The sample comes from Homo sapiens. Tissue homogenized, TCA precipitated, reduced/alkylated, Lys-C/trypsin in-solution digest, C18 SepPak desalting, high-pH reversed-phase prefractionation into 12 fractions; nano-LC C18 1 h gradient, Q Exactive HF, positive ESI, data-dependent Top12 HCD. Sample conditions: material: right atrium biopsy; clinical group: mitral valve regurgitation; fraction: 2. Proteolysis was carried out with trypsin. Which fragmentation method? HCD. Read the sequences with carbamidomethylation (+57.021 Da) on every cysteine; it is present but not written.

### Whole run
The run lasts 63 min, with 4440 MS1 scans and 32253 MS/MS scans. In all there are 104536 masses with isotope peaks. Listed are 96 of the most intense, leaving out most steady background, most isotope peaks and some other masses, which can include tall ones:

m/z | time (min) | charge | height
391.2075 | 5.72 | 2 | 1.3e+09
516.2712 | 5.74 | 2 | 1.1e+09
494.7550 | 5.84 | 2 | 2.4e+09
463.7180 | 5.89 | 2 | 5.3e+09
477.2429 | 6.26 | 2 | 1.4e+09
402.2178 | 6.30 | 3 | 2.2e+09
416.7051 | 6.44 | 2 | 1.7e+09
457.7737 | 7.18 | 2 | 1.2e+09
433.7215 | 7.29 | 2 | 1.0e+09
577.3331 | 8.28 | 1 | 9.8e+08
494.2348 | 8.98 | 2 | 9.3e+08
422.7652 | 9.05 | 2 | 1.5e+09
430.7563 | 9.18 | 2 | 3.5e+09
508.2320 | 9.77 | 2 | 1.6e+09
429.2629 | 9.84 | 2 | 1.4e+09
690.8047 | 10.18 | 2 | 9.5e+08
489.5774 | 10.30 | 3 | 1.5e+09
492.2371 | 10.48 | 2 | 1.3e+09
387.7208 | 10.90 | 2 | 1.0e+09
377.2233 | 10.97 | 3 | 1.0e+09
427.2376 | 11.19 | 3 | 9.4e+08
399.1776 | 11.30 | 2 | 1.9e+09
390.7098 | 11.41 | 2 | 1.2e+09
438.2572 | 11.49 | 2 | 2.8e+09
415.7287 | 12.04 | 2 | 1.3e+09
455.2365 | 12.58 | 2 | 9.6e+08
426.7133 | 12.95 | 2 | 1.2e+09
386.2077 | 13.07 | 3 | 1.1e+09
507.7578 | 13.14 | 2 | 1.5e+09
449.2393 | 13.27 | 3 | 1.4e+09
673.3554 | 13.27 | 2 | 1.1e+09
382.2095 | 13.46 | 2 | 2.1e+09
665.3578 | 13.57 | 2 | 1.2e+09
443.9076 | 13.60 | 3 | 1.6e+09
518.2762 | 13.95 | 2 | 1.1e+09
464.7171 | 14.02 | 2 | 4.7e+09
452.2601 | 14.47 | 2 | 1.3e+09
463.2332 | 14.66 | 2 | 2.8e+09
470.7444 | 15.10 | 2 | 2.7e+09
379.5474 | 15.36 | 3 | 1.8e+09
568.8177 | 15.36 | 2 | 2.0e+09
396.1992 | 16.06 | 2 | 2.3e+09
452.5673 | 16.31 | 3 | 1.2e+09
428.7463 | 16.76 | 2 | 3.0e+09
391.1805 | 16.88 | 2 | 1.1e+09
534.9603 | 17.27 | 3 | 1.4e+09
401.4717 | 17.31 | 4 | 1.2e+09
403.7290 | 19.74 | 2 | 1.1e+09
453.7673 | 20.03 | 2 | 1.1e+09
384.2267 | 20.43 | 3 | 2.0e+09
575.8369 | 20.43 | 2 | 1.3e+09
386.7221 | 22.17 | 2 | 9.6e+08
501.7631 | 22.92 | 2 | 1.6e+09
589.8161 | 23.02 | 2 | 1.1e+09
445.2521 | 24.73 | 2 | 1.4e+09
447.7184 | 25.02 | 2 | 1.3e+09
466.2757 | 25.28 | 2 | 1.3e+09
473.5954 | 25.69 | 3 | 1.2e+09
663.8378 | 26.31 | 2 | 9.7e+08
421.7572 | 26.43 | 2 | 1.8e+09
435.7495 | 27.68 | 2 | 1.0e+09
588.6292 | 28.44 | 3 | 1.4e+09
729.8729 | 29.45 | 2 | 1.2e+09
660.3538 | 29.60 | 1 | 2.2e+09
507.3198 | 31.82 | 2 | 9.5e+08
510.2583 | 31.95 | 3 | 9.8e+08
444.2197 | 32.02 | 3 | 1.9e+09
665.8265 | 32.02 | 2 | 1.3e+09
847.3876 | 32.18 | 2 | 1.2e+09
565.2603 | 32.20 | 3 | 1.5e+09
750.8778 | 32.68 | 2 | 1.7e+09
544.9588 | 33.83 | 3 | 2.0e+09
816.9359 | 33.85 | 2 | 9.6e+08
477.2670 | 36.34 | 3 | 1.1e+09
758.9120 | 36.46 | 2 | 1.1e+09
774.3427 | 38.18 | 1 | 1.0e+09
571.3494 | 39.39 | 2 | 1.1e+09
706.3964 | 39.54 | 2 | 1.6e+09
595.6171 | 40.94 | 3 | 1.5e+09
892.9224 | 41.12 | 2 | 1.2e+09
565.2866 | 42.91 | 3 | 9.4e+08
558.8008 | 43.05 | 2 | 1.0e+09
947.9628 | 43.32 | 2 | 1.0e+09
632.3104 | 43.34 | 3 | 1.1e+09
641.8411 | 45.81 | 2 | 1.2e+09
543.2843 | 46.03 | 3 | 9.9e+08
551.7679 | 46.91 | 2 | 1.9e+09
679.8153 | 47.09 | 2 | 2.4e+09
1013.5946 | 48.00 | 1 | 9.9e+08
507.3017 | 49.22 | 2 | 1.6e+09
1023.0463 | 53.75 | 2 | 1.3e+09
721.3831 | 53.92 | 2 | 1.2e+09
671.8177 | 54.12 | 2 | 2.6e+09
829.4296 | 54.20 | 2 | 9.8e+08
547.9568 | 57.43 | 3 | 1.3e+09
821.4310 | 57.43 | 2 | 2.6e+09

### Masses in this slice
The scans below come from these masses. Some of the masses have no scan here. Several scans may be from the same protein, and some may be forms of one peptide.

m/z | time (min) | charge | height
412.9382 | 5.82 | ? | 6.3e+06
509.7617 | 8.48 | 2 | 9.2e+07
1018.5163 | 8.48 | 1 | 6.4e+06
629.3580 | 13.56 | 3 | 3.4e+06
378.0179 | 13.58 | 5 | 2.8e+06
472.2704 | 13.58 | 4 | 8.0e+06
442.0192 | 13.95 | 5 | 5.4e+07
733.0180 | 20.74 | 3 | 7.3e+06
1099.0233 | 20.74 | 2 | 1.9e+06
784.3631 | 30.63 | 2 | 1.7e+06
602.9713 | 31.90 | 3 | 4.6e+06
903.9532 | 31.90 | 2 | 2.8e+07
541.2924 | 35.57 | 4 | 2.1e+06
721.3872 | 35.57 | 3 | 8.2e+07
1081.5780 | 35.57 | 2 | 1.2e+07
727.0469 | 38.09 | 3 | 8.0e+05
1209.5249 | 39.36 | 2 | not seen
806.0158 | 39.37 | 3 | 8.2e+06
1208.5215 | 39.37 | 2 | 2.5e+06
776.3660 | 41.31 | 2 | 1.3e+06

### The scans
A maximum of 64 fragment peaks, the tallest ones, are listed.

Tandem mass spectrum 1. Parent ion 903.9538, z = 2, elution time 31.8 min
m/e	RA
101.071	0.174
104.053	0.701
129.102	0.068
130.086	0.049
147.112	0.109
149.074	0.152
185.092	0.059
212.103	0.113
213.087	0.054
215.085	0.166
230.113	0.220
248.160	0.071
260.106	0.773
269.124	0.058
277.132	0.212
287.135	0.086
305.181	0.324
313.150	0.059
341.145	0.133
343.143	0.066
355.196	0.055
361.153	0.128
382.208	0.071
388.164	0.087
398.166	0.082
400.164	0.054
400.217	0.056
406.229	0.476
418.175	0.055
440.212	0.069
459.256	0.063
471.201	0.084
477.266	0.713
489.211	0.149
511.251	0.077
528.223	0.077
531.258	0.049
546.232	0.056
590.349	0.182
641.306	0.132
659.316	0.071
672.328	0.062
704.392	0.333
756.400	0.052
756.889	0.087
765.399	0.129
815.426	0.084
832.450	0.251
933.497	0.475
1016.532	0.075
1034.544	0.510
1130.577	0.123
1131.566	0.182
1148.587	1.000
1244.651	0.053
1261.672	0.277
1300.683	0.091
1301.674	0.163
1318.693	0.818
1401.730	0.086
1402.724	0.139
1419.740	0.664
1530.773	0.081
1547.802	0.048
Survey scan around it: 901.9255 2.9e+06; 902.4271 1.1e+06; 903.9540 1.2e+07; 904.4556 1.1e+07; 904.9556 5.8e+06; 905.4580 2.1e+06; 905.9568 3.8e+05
Annotated peaks: 1148.587: y11+, 1318.693: y13+, 260.106: b3+, 477.266: y5+, 104.053: imm M, 1419.740: y14+, 1034.544: y10+, 406.229: y4+, 933.497: y9+, 704.392: y7+, 305.181: y3+, 1261.672: y12+, 832.450: y8+, 230.113: internal QT, 1131.566: y11-NH3+, 590.349: y6+, 101.071: a2+, 1301.674: y13-NH3+, 489.211: b5+, 1402.724: y14-NH3+, 641.306: b7-H2O+, 765.399: y15-H2O++, 361.153: internal MQT, 1130.577: y11-H2O+, 212.103: internal QT-H2O, 147.112: y1+, 1300.683: y13-H2O+, 388.164: b4+, 1401.730: y14-H2O+, 287.135: internal QTG, 815.426: y8-NH3+, 471.201: b5-H2O+, 1530.773: y15-NH3+, 528.223: b6-H2O+, 1016.532: y10-H2O+, 248.160: y2+, 659.316: b7+, 129.102: y1-H2O+, 343.143: internal MQT-H2O, 459.256: y5-H2O+, 269.124: internal QTG-H2O, 400.217: internal QTGL, 546.232: b6+, 418.175: internal MQTG, 1244.651: y12-NH3+, 130.086: y1-NH3+, 1547.802: y15+
Suggested sequence: GAMQTGLNTTQNIATGTK
Chance of being right: 0.99
Protein: Perilipin-4 (PLIN4, Q96Q06)

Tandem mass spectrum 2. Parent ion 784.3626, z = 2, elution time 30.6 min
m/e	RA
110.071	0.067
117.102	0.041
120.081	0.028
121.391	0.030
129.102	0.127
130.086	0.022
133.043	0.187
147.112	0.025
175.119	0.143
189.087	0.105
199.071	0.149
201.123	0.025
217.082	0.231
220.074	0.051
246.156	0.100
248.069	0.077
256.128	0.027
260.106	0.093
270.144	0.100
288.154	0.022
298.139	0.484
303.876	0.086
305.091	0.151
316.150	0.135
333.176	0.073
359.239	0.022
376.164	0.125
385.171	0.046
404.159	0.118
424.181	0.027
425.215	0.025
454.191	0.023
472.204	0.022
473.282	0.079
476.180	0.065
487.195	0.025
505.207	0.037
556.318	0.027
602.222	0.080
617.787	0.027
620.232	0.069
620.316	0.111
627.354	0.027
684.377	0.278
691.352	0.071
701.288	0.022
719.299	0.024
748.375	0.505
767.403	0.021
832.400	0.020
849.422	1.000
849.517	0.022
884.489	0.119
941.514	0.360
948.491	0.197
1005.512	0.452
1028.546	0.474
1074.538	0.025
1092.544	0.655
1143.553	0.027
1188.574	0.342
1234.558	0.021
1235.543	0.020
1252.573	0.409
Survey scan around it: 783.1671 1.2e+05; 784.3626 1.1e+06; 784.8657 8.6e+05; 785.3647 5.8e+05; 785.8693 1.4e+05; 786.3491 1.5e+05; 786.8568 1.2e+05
Annotated peaks: 849.422: y8+, 1092.544: y11+, 748.375: y7+, 298.139: b3-H2O+, 1028.546: y11-CH4SO+, 1005.512: y10+, 1252.573: y12+, 941.514: y10-CH4SO+, 1188.574: y12-CH4SO+, 684.377: y7-CH4SO+, 217.082: b2+, 948.491: y9+, 133.043: imm C(cam), 305.091: internal CSG, 199.071: b2-H2O+, 175.119: y1+, 316.150: b3+, 884.489: y9-CH4SO+, 404.159: internal VCSG, 620.316: y5+, 189.087: a2+, 246.156: y2+, 260.106: internal VC, 602.222: b6-H2O+, 473.282: y4+, 248.069: internal CS, 691.352: y6+, 620.232: b6+, 476.180: b4+, 220.074: internal CS-CO, 627.354: y6-CH4SO+, 617.787: y12-H2O++, 556.318: y5-CH4SO+, 201.123: internal TV, 1074.538: y11-H2O+, 425.215: y8++, 719.299: b7+, 359.239: y3+, 288.154: a3+, 701.288: b7-H2O+, 1234.558: y12-H2O+, 1235.543: y12-NH3+, 832.400: y8-NH3+
Suggested sequence: DTVCSGVTGAM(ox)NLAR
Chance of being right: 0.99
Protein: Perilipin-4 (PLIN4, Q96Q06)

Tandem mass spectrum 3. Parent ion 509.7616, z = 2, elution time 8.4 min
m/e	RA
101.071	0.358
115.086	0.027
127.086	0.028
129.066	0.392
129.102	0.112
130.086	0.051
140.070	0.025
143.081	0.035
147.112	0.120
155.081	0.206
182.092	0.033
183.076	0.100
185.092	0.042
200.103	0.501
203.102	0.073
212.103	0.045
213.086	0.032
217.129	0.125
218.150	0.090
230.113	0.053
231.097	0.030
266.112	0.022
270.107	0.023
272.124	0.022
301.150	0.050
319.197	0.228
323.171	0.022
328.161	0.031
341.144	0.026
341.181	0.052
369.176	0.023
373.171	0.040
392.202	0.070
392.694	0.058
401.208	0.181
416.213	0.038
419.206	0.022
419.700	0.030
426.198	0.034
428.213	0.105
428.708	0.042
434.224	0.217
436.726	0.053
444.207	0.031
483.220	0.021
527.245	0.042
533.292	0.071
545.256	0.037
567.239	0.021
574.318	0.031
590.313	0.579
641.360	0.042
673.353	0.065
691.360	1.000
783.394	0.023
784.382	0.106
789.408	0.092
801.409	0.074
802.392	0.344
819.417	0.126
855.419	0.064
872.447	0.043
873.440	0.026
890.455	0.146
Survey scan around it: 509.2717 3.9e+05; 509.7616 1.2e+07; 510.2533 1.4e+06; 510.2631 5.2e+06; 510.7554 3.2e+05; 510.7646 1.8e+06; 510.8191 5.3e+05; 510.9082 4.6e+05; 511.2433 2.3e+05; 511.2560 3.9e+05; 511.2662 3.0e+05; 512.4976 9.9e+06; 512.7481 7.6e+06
Annotated peaks: 691.360: y7+, 590.313: y6+, 200.103: b3+, 129.066: b2+, 101.071: a2+, 802.392: y8-NH3+, 319.197: y3+, 434.224: y4+, 401.208: y8-H2O++, 890.455: y9+, 819.417: y8+, 147.112: y1+, 129.102: y1-H2O+, 218.150: y2+, 801.409: y8-H2O+, 533.292: y5+, 673.353: y7-H2O+, 230.113: internal QT, 436.726: y9-H2O++, 130.086: y1-NH3+, 301.150: internal AQT, 212.103: internal QT-H2O, 872.447: y9-H2O+, 373.171: internal TGVD, 416.213: y4-H2O+, 143.081: internal AA, 182.092: b3-H2O+, 328.161: b4+, 115.086: internal AA-CO, 272.124: internal GVD
Suggested sequence: GAAQTGVDTAK
Chance of being right: 0.99
Protein: Perilipin-4 (PLIN4, Q96Q06)

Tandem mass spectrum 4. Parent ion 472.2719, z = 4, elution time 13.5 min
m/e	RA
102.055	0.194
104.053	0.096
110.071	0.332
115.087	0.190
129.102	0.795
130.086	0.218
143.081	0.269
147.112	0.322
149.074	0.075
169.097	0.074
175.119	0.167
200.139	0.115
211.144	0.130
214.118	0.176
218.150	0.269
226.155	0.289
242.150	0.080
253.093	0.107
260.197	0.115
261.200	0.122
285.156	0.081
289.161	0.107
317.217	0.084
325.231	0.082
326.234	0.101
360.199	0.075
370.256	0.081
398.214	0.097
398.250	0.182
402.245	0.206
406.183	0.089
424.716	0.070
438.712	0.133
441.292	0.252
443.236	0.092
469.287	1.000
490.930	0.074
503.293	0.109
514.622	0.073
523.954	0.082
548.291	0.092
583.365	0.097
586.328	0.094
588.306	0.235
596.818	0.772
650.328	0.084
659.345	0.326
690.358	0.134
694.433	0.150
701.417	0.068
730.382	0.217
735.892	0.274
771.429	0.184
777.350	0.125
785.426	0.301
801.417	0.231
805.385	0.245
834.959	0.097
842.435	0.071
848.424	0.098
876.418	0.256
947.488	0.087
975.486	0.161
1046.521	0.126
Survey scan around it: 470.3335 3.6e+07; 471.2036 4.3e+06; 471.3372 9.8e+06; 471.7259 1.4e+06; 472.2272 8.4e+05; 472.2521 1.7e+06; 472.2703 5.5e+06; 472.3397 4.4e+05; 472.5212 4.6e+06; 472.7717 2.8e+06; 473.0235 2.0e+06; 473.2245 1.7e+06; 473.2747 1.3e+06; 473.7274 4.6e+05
Annotated peaks: 469.287: b5+, 129.102: y1-H2O+, 596.818: y11++, 147.112: y1+, 785.426: b15++, 735.892: b14++, 218.150: y2+, 441.292: a5+, 588.306: y11-NH3++, 130.086: y1-NH3+, 102.055: imm E, 398.250: b4+, 694.433: b7+, 200.139: y2-H2O+, 834.959: b16++, 398.214: y11+++, 548.291: y10++, 317.217: y3+, 523.954: b15+++, 370.256: a4+, 242.150: internal AVA, 490.930: b14+++
Suggested sequence: ARAVAPKPSSRGEYVVAK
Chance of being right: 0.90
Protein: NADH dehydrogenase [ubiquinone] iron-sulfur protein 7, mitochondrial (NDUFS7, O75251)

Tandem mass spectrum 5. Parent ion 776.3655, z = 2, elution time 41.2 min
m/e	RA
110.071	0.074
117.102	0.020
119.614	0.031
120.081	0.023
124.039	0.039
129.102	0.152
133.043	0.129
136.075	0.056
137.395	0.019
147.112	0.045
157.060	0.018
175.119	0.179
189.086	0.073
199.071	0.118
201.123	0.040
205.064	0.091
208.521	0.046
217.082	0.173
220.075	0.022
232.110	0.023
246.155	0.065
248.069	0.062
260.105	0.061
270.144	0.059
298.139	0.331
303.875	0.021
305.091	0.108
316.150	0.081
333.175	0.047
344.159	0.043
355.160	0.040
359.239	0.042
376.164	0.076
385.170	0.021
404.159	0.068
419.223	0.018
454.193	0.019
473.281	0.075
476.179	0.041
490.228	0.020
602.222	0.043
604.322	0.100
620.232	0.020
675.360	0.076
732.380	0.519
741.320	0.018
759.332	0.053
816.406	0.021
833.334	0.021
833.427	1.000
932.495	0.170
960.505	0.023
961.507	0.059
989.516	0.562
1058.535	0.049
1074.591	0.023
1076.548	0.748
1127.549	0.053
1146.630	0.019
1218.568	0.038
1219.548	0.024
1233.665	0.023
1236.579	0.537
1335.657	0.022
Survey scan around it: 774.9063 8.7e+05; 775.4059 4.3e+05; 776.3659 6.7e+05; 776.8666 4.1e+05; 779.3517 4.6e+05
Compared with scan 2, this peptide measures about 15.99 Da lighter. The peaks in common include that scan's b2+, b3+, b4+, b6+, y1+, y2+, y3+ and y4+. Moved by the same mass: scan 2's y5+ to 604.322, y6+ to 675.360, y7+ to 732.380, y8+ to 833.427, y9+ to 932.495.
Annotated peaks: 833.427: y8+, 1076.548: y11+, 989.516: y10+, 1236.579: y12+, 732.380: y7+, 298.139: b3-H2O+, 175.119: y1+, 217.082: b2+, 932.495: y9+, 133.043: imm C(cam), 199.071: b2-H2O+, 305.091: internal CSG, 604.322: y5+, 316.150: b3+, 675.360: y6+, 473.281: y4+, 189.086: a2+, 404.159: internal VCSG, 246.155: y2+, 248.069: internal CS, 260.105: internal VC, 1058.535: y11-H2O+, 602.222: b6-H2O+, 359.239: y3+, 476.179: b4+, 201.123: internal TV, 1218.568: y12-H2O+, 1219.548: y12-NH3+, 232.110: internal VC-CO, 220.075: internal CS-CO, 1335.657: y13+, 816.406: y8-NH3+, 620.232: b6+
Suggested sequence: DTVCSGVTGAMNLAR
Chance of being right: 0.99
Protein: Perilipin-4 (PLIN4, Q96Q06)

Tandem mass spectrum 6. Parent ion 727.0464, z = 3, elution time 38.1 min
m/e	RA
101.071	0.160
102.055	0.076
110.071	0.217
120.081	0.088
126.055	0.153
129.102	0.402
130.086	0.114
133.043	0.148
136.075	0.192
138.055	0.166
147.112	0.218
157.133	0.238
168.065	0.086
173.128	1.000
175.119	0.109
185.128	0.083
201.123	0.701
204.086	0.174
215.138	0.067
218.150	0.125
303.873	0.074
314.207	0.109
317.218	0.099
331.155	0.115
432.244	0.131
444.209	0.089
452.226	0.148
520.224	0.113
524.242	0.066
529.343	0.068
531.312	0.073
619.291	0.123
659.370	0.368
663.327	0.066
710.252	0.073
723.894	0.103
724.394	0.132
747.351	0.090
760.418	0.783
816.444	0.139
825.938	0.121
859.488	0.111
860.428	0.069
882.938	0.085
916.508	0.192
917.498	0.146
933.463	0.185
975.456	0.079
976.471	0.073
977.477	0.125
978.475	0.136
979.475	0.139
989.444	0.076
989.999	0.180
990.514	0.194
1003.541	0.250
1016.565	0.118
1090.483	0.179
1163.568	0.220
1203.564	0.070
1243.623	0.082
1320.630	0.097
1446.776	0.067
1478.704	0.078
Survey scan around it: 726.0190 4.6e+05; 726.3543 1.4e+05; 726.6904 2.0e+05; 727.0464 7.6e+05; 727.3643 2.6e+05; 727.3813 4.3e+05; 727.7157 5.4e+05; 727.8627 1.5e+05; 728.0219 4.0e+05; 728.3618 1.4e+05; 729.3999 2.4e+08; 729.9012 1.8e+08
Annotated peaks: 173.128: a2+, 760.418: y8+, 201.123: b2+, 129.102: y1-H2O+, 659.370: y7+, 1003.541: y11+, 1163.568: y12+, 147.112: y1+, 916.508: y10+, 933.463: y19++, 989.999: y20++, 133.043: imm C(cam), 917.498: b9+, 816.444: b8+, 432.244: y4+, 218.150: y2+, 1016.565: b10+, 130.086: y1-NH3+, 859.488: y9+, 314.207: b3+, 317.218: y3+, 882.938: y18++, 1478.704: y15+, 531.312: y5+, 215.138: internal LT
Suggested sequence: TVLTGTKDTVCSGVTGAVN(deam)VAK
Chance of being right: 0.99
Protein: Perilipin-4 (PLIN4, Q96Q06)

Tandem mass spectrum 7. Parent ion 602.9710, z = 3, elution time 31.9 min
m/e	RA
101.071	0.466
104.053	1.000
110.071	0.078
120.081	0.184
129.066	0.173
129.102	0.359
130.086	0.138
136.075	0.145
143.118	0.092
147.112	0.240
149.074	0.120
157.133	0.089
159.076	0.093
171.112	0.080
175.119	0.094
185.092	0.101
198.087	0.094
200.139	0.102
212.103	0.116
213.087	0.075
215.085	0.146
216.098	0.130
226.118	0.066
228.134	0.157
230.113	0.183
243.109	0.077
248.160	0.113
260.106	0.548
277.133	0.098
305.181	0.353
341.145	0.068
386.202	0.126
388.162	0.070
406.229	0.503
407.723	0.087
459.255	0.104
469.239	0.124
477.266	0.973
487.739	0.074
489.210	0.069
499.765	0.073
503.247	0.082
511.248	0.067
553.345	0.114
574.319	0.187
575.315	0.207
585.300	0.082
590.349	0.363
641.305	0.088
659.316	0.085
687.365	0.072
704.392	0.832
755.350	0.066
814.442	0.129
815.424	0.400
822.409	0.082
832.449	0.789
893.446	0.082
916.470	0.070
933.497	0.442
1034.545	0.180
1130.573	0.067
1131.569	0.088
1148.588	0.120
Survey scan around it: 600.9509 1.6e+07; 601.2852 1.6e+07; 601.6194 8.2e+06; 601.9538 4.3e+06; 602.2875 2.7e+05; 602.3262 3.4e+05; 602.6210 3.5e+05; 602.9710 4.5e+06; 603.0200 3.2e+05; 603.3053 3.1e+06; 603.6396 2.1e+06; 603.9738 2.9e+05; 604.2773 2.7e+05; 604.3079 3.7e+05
The same neutral mass as scan 1, at another charge and at about the same time. Shared peaks include that scan's y4+, y5+, y6+, y7+, y8+, y9+, y10+ and y11+.
Annotated peaks: 104.053: imm M, 477.266: y5+, 704.392: y7+, 832.449: y8+, 260.106: b3+, 406.229: y4+, 101.071: a2+, 933.497: y9+, 815.424: y8-NH3+, 590.349: y6+, 129.102: y1-H2O+, 305.181: y3+, 147.112: y1+, 230.113: internal QT, 1034.545: y10+, 129.066: b2+, 228.134: internal LN, 130.086: y1-NH3+, 216.098: internal NT, 814.442: y8-H2O+, 386.202: internal TGLN, 1148.588: y11+, 212.103: internal QT-H2O, 248.160: y2+, 459.255: y5-H2O+, 200.139: internal LN-CO, 198.087: internal NT-H2O, 159.076: internal TG, 143.118: internal GL-CO, 1131.569: y11-NH3+, 641.305: b7-H2O+, 407.723: y8-H2O++, 659.316: b7+, 171.112: internal GL, 243.109: internal QN, 687.365: y7-NH3+, 388.162: b4+, 916.470: y9-NH3+, 489.210: b5+, 1130.573: y11-H2O+, 755.350: b8-H2O+
Suggested sequence: GAMQTGLNTTQNIATGTK
Chance of being right: 0.99
Protein: Perilipin-4 (PLIN4, Q96Q06)

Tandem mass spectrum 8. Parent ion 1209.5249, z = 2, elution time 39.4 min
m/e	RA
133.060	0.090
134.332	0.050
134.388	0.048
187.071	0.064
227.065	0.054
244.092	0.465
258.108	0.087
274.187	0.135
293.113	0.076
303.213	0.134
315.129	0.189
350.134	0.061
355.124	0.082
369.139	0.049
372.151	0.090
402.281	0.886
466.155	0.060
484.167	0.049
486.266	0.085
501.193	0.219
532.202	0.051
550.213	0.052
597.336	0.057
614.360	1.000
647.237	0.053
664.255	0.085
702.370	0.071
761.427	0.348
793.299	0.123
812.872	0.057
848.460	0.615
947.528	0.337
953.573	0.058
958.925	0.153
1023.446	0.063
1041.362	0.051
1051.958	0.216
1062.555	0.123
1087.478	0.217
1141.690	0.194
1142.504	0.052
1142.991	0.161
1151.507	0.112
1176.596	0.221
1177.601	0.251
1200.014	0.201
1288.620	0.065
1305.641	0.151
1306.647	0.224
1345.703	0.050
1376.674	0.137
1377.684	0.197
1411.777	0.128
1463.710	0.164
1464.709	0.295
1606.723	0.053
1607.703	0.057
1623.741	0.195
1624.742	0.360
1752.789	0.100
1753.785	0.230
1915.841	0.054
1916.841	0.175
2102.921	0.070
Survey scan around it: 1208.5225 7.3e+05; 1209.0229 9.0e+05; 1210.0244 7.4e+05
Annotated peaks: 614.360: y5+, 402.281: y3+, 848.460: y7+, 244.092: b2+, 1624.742: y14+ isotope, 761.427: y6+, 947.528: y8+, 1464.709: y13+ isotope, 1177.601: y10+ isotope, 1753.785: y15+ isotope, 1306.647: y11+ isotope, 1176.596: y10+, 501.193: b5+, 1200.014: prec-NH3++, 1377.684: y12+ isotope, 1623.741: y14+, 315.129: b3+, 1916.841: y16+ isotope, 1463.710: y13+, 1305.641: y11+, 1376.674: y12+, 303.213: y2+, 1062.555: y9+, 793.299: b7+, 1752.789: y15+, 372.151: b4+, 258.108: internal AGE, 664.255: b6+, 355.124: b4-NH3+, 293.113: internal EY, 1288.620: y11-NH3+, 187.071: internal GE, 350.134: internal GEY, 597.336: y5-NH3+, 1915.841: y16+, 227.065: b2-NH3+, 1606.723: y14-NH3+, 484.167: b5-NH3+
Suggested sequence: DQAGEYECSAENDVSFPDVRK isolated at M+2
Chance of being right: 0.99
Protein: Neuronal growth regulator 1 (NEGR1, Q7Z3B1)

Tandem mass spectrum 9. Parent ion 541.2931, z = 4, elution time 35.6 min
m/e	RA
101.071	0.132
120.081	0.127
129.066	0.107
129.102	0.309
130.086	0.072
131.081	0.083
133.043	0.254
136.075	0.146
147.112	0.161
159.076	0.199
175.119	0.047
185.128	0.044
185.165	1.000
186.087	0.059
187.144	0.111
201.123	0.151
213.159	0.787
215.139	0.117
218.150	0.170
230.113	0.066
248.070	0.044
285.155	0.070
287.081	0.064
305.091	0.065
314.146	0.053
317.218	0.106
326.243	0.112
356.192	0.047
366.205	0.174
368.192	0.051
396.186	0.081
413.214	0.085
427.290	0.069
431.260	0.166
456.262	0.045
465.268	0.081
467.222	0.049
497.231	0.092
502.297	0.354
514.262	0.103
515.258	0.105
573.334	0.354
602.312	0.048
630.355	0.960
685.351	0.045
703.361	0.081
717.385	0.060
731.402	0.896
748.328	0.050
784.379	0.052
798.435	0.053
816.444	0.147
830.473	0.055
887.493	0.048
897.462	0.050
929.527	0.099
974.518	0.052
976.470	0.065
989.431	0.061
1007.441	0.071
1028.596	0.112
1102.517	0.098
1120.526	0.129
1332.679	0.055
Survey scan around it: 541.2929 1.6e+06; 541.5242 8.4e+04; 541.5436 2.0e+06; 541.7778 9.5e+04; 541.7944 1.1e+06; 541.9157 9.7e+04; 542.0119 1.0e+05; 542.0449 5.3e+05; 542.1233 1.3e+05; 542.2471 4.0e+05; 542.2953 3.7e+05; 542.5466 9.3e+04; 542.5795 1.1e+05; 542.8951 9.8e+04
Annotated peaks: 185.165: a2+, 630.355: y7+, 731.402: y8+, 213.159: b2+, 573.334: y6+, 502.297: y5+, 129.102: y1-H2O+, 133.043: imm C(cam), 159.076: internal TG, 366.205: y8++, 218.150: y2+, 431.260: y4+, 147.112: y1+, 201.123: y2-NH3+, 101.071: internal GA-CO, 215.139: internal LT, 1028.596: b10+, 326.243: b3+, 187.144: internal LT-CO, 129.066: internal GA, 317.218: y3+, 929.527: b9+, 131.081: internal TG-CO, 465.268: b9++, 130.086: y1-NH3+, 285.155: internal ANV, 427.290: b4+, 230.113: internal TGA, 305.091: internal CSG, 287.081: internal CSG-H2O, 186.087: internal AN, 1332.679: b13+, 830.473: y9+, 314.146: internal GAAN, 974.518: y11+, 887.493: y10+, 356.192: internal AANV, 456.262: b9-H2O++, 248.070: internal CS
Suggested sequence: IVLTGTKDTVCSGVTGAANVAK
Chance of being right: 0.99
Protein: Perilipin-4 (PLIN4, Q96Q06)

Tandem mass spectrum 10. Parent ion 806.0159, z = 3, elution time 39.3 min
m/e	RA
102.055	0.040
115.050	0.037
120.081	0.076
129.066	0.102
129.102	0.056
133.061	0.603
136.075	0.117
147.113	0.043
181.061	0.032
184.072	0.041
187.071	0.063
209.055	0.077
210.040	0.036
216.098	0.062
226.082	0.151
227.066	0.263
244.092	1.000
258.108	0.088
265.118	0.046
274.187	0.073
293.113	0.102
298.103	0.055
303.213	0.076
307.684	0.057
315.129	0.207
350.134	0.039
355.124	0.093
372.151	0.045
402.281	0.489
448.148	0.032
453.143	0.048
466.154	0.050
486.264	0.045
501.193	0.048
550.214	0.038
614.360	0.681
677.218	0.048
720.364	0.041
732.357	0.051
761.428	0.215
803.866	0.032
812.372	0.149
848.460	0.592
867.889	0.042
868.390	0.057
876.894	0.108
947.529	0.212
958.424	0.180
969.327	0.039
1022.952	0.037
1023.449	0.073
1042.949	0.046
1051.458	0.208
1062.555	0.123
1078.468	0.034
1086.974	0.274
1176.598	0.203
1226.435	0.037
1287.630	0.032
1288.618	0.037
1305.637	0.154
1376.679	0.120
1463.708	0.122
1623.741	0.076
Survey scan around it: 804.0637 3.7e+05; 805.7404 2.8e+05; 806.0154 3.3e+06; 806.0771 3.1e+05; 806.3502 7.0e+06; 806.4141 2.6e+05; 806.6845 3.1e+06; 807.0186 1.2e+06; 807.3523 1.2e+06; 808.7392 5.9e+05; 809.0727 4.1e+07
Annotated peaks: 244.092: b2+, 614.360: y5+, 848.460: y7+, 402.281: y3+, 1086.974: y19++, 227.066: b2-NH3+, 761.428: y6+, 947.529: y8+, 1051.458: y18++, 315.129: b3+, 1176.598: y10+, 958.424: y16++, 1305.637: y11+, 226.082: b2-H2O+, 812.372: y14++, 1062.555: y9+, 1463.708: y13+, 1376.679: y12+, 136.075: imm Y, 876.894: y15++, 293.113: internal EY, 129.066: internal AG, 355.124: b4-NH3+, 258.108: internal AGE, 1623.741: y14+, 303.213: y2+, 120.081: imm F, 1023.449: y17++ isotope, 187.071: internal GE, 216.098: a2+, 307.684: y5++, 868.390: y15-H2O++ isotope, 129.102: y1-H2O+, 298.103: b3-NH3+, 732.357: y13++, 501.193: b5+, 453.143: internal YEC, 265.118: internal EY-CO, 1042.949: y18-NH3++, 372.151: b4+, 147.113: y1+, 867.889: y15-H2O++, 102.055: imm E, 350.134: internal GEY, 1022.952: y17++, 1288.618: y11-NH3+, 1078.468: y19-NH3++, 803.866: y14-NH3++, 1287.630: y11-H2O+, 448.148: internal ECSA
Suggested sequence: DQAGEYECSAENDVSFPDVRK
Chance of being right: 0.99
Protein: Neuronal growth regulator 1 (NEGR1, Q7Z3B1)

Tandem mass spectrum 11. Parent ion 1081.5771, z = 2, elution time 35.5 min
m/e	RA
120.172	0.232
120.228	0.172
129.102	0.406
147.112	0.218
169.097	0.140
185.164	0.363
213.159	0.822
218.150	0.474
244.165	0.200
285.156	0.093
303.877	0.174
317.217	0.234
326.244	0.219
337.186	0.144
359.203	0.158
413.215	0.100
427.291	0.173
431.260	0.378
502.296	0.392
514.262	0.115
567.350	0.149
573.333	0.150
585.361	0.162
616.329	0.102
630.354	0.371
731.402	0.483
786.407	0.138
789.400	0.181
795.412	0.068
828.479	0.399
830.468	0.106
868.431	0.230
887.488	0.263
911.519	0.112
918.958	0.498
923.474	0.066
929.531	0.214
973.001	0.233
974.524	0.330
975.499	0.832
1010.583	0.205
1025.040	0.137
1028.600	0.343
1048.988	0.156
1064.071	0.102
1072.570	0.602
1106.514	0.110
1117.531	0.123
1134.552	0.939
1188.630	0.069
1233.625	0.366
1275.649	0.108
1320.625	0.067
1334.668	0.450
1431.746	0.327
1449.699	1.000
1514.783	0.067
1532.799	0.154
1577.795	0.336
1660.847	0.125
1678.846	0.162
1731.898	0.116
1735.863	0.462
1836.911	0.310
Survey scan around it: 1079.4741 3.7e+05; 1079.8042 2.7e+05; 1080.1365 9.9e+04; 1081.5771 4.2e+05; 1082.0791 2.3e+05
The same neutral mass as scan 9, in a different charge state and at about the same time. Recurring here: scan 9's y4+, y5+, y6+, y7+, y8+, y9+, y10+ and y11+.
Annotated peaks: 1449.699: y15+, 1134.552: y12+, 975.499: y20++, 213.159: b2+, 1072.570: prec-H2O++, 918.958: y19++, 731.402: y8+, 218.150: y2+, 1735.863: y18+, 1334.668: y14+, 129.102: y1-H2O+, 828.479: b8+, 502.296: y5+, 431.260: y4+, 630.354: y7+, 1233.625: y13+, 185.164: a2+, 1028.600: b10+, 1577.795: y16+, 974.524: y11+, 1431.746: b14+, 1836.911: y19+, 887.488: y10+, 317.217: y3+, 973.001: b20++, 868.431: y18++, 326.244: b3+, 147.112: y1+, 929.531: b9+, 1010.583: b10-H2O+, 789.400: y16++, 427.291: b4+, 585.361: b6+, 1678.846: y17+, 1532.799: b15+, 573.333: y6+, 567.350: b6-H2O+, 786.407: b16-H2O++, 1025.040: y21++, 1660.847: b17+, 1117.531: y12-NH3+, 1731.898: b18+, 911.519: b9-H2O+, 1275.649: b12+, 830.468: y9+, 285.156: internal ANV, 1188.630: b11+, 795.412: b16++, 1514.783: b15-H2O+, 923.474: b19++
Suggested sequence: IVLTGTKDTVCSGVTGAANVAK
Chance of being right: 0.99
Protein: Perilipin-4 (PLIN4, Q96Q06)

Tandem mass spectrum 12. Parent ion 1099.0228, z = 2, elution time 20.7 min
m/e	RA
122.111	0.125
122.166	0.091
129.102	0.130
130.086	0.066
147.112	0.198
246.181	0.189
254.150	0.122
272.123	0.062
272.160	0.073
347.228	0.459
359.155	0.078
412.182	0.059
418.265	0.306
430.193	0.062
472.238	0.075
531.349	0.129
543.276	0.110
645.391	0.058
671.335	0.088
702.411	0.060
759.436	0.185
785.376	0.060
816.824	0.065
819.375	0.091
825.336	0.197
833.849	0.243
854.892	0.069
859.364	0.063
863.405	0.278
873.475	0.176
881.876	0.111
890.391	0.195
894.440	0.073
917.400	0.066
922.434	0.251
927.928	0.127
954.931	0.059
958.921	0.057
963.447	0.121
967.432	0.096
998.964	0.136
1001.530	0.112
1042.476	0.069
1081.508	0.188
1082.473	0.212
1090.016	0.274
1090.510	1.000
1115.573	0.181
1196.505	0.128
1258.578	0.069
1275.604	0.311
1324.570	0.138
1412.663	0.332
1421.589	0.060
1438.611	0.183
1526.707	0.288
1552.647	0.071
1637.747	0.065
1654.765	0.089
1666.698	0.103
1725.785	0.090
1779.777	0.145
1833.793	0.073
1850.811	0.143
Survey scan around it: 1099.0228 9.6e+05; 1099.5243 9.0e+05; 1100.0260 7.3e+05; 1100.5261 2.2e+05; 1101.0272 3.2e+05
Annotated peaks: 1090.510: prec-NH3++, 347.228: y3+, 1412.663: y13+, 1275.604: y12+, 418.265: y4+, 1526.707: y14+, 863.405: y16++, 1090.016: prec-H2O++, 922.434: b9+, 833.849: b16++, 1082.473: b10+, 147.112: y1+, 825.336: b16-NH3++, 890.391: b17++, 246.181: y2+, 759.436: y8+, 1438.611: b13+, 1115.573: y11+, 873.475: y9+, 1779.777: b17+, 1850.811: b18+, 1324.570: b12+, 998.964: y19++, 129.102: y1-H2O+, 531.349: y5+, 1196.505: b11+, 927.928: y17++, 254.150: b3-H2O+, 963.447: y18++, 1001.530: y10+, 881.876: b17-NH3++, 543.276: b6+, 1666.698: b16+, 967.432: b19-H2O++, 819.375: y15-NH3++, 1725.785: y16+, 1654.765: y15+, 671.335: b7+, 359.155: internal SAAE, 472.238: b5+, 1833.793: b18-NH3+, 272.160: b3+, 894.440: a9+, 1552.647: b15+, 854.892: y16-NH3++, 1258.578: y12-NH3+, 1042.476: y20++, 917.400: b18-NH3++, 130.086: y1-NH3+, 1637.747: y15-NH3+, 272.123: internal AAE, 785.376: b8+, 702.411: y7+, 1421.589: b13-NH3+, 954.931: y18-NH3++, 645.391: y6+
Suggested sequence: LSAAEAQNHCNQNGGNLATVK
Chance of being right: 0.99
Protein: Complement component C1q receptor (CD93, Q9NPY3)

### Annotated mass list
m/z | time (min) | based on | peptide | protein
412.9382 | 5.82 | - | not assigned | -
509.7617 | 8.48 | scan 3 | GAAQTGVDTAK | PLIN4
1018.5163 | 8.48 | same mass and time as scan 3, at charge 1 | GAAQTGVDTAK | PLIN4
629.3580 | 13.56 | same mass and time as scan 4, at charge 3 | ARAVAPKPSSRGEYVVAK | NDUFS7
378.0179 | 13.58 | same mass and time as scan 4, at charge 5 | ARAVAPKPSSRGEYVVAK | NDUFS7
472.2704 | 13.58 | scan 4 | ARAVAPKPSSRGEYVVAK | NDUFS7
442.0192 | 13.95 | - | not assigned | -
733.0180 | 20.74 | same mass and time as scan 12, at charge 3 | LSAAEAQNHCNQNGGNLATVK | CD93
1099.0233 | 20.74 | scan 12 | LSAAEAQNHCNQNGGNLATVK | CD93
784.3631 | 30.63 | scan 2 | DTVCSGVTGAM(ox)NLAR | PLIN4
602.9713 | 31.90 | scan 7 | GAMQTGLNTTQNIATGTK | PLIN4
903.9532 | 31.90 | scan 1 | GAMQTGLNTTQNIATGTK | PLIN4
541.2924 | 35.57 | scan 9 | IVLTGTKDTVCSGVTGAANVAK | PLIN4
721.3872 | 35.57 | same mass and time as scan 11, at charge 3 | IVLTGTKDTVCSGVTGAANVAK | PLIN4
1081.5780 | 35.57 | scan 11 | IVLTGTKDTVCSGVTGAANVAK | PLIN4
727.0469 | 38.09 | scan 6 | TVLTGTKDTVCSGVTGAVN(deam)VAK | PLIN4
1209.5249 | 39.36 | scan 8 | DQAGEYECSAENDVSFPDVRK isolated at M+2 | NEGR1
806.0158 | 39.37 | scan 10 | DQAGEYECSAENDVSFPDVRK | NEGR1
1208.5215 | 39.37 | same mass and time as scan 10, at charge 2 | DQAGEYECSAENDVSFPDVRK | NEGR1
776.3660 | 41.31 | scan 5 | DTVCSGVTGAMNLAR | PLIN4

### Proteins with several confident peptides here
- Scans 1, 2, 3, 5, 6, 7, 9 and 11: 5 peptides of Perilipin-4 (PLIN4, Q96Q06). These scans cover residues 416-448, 460-481, 680-690 and 922-943 of its 1371 residues.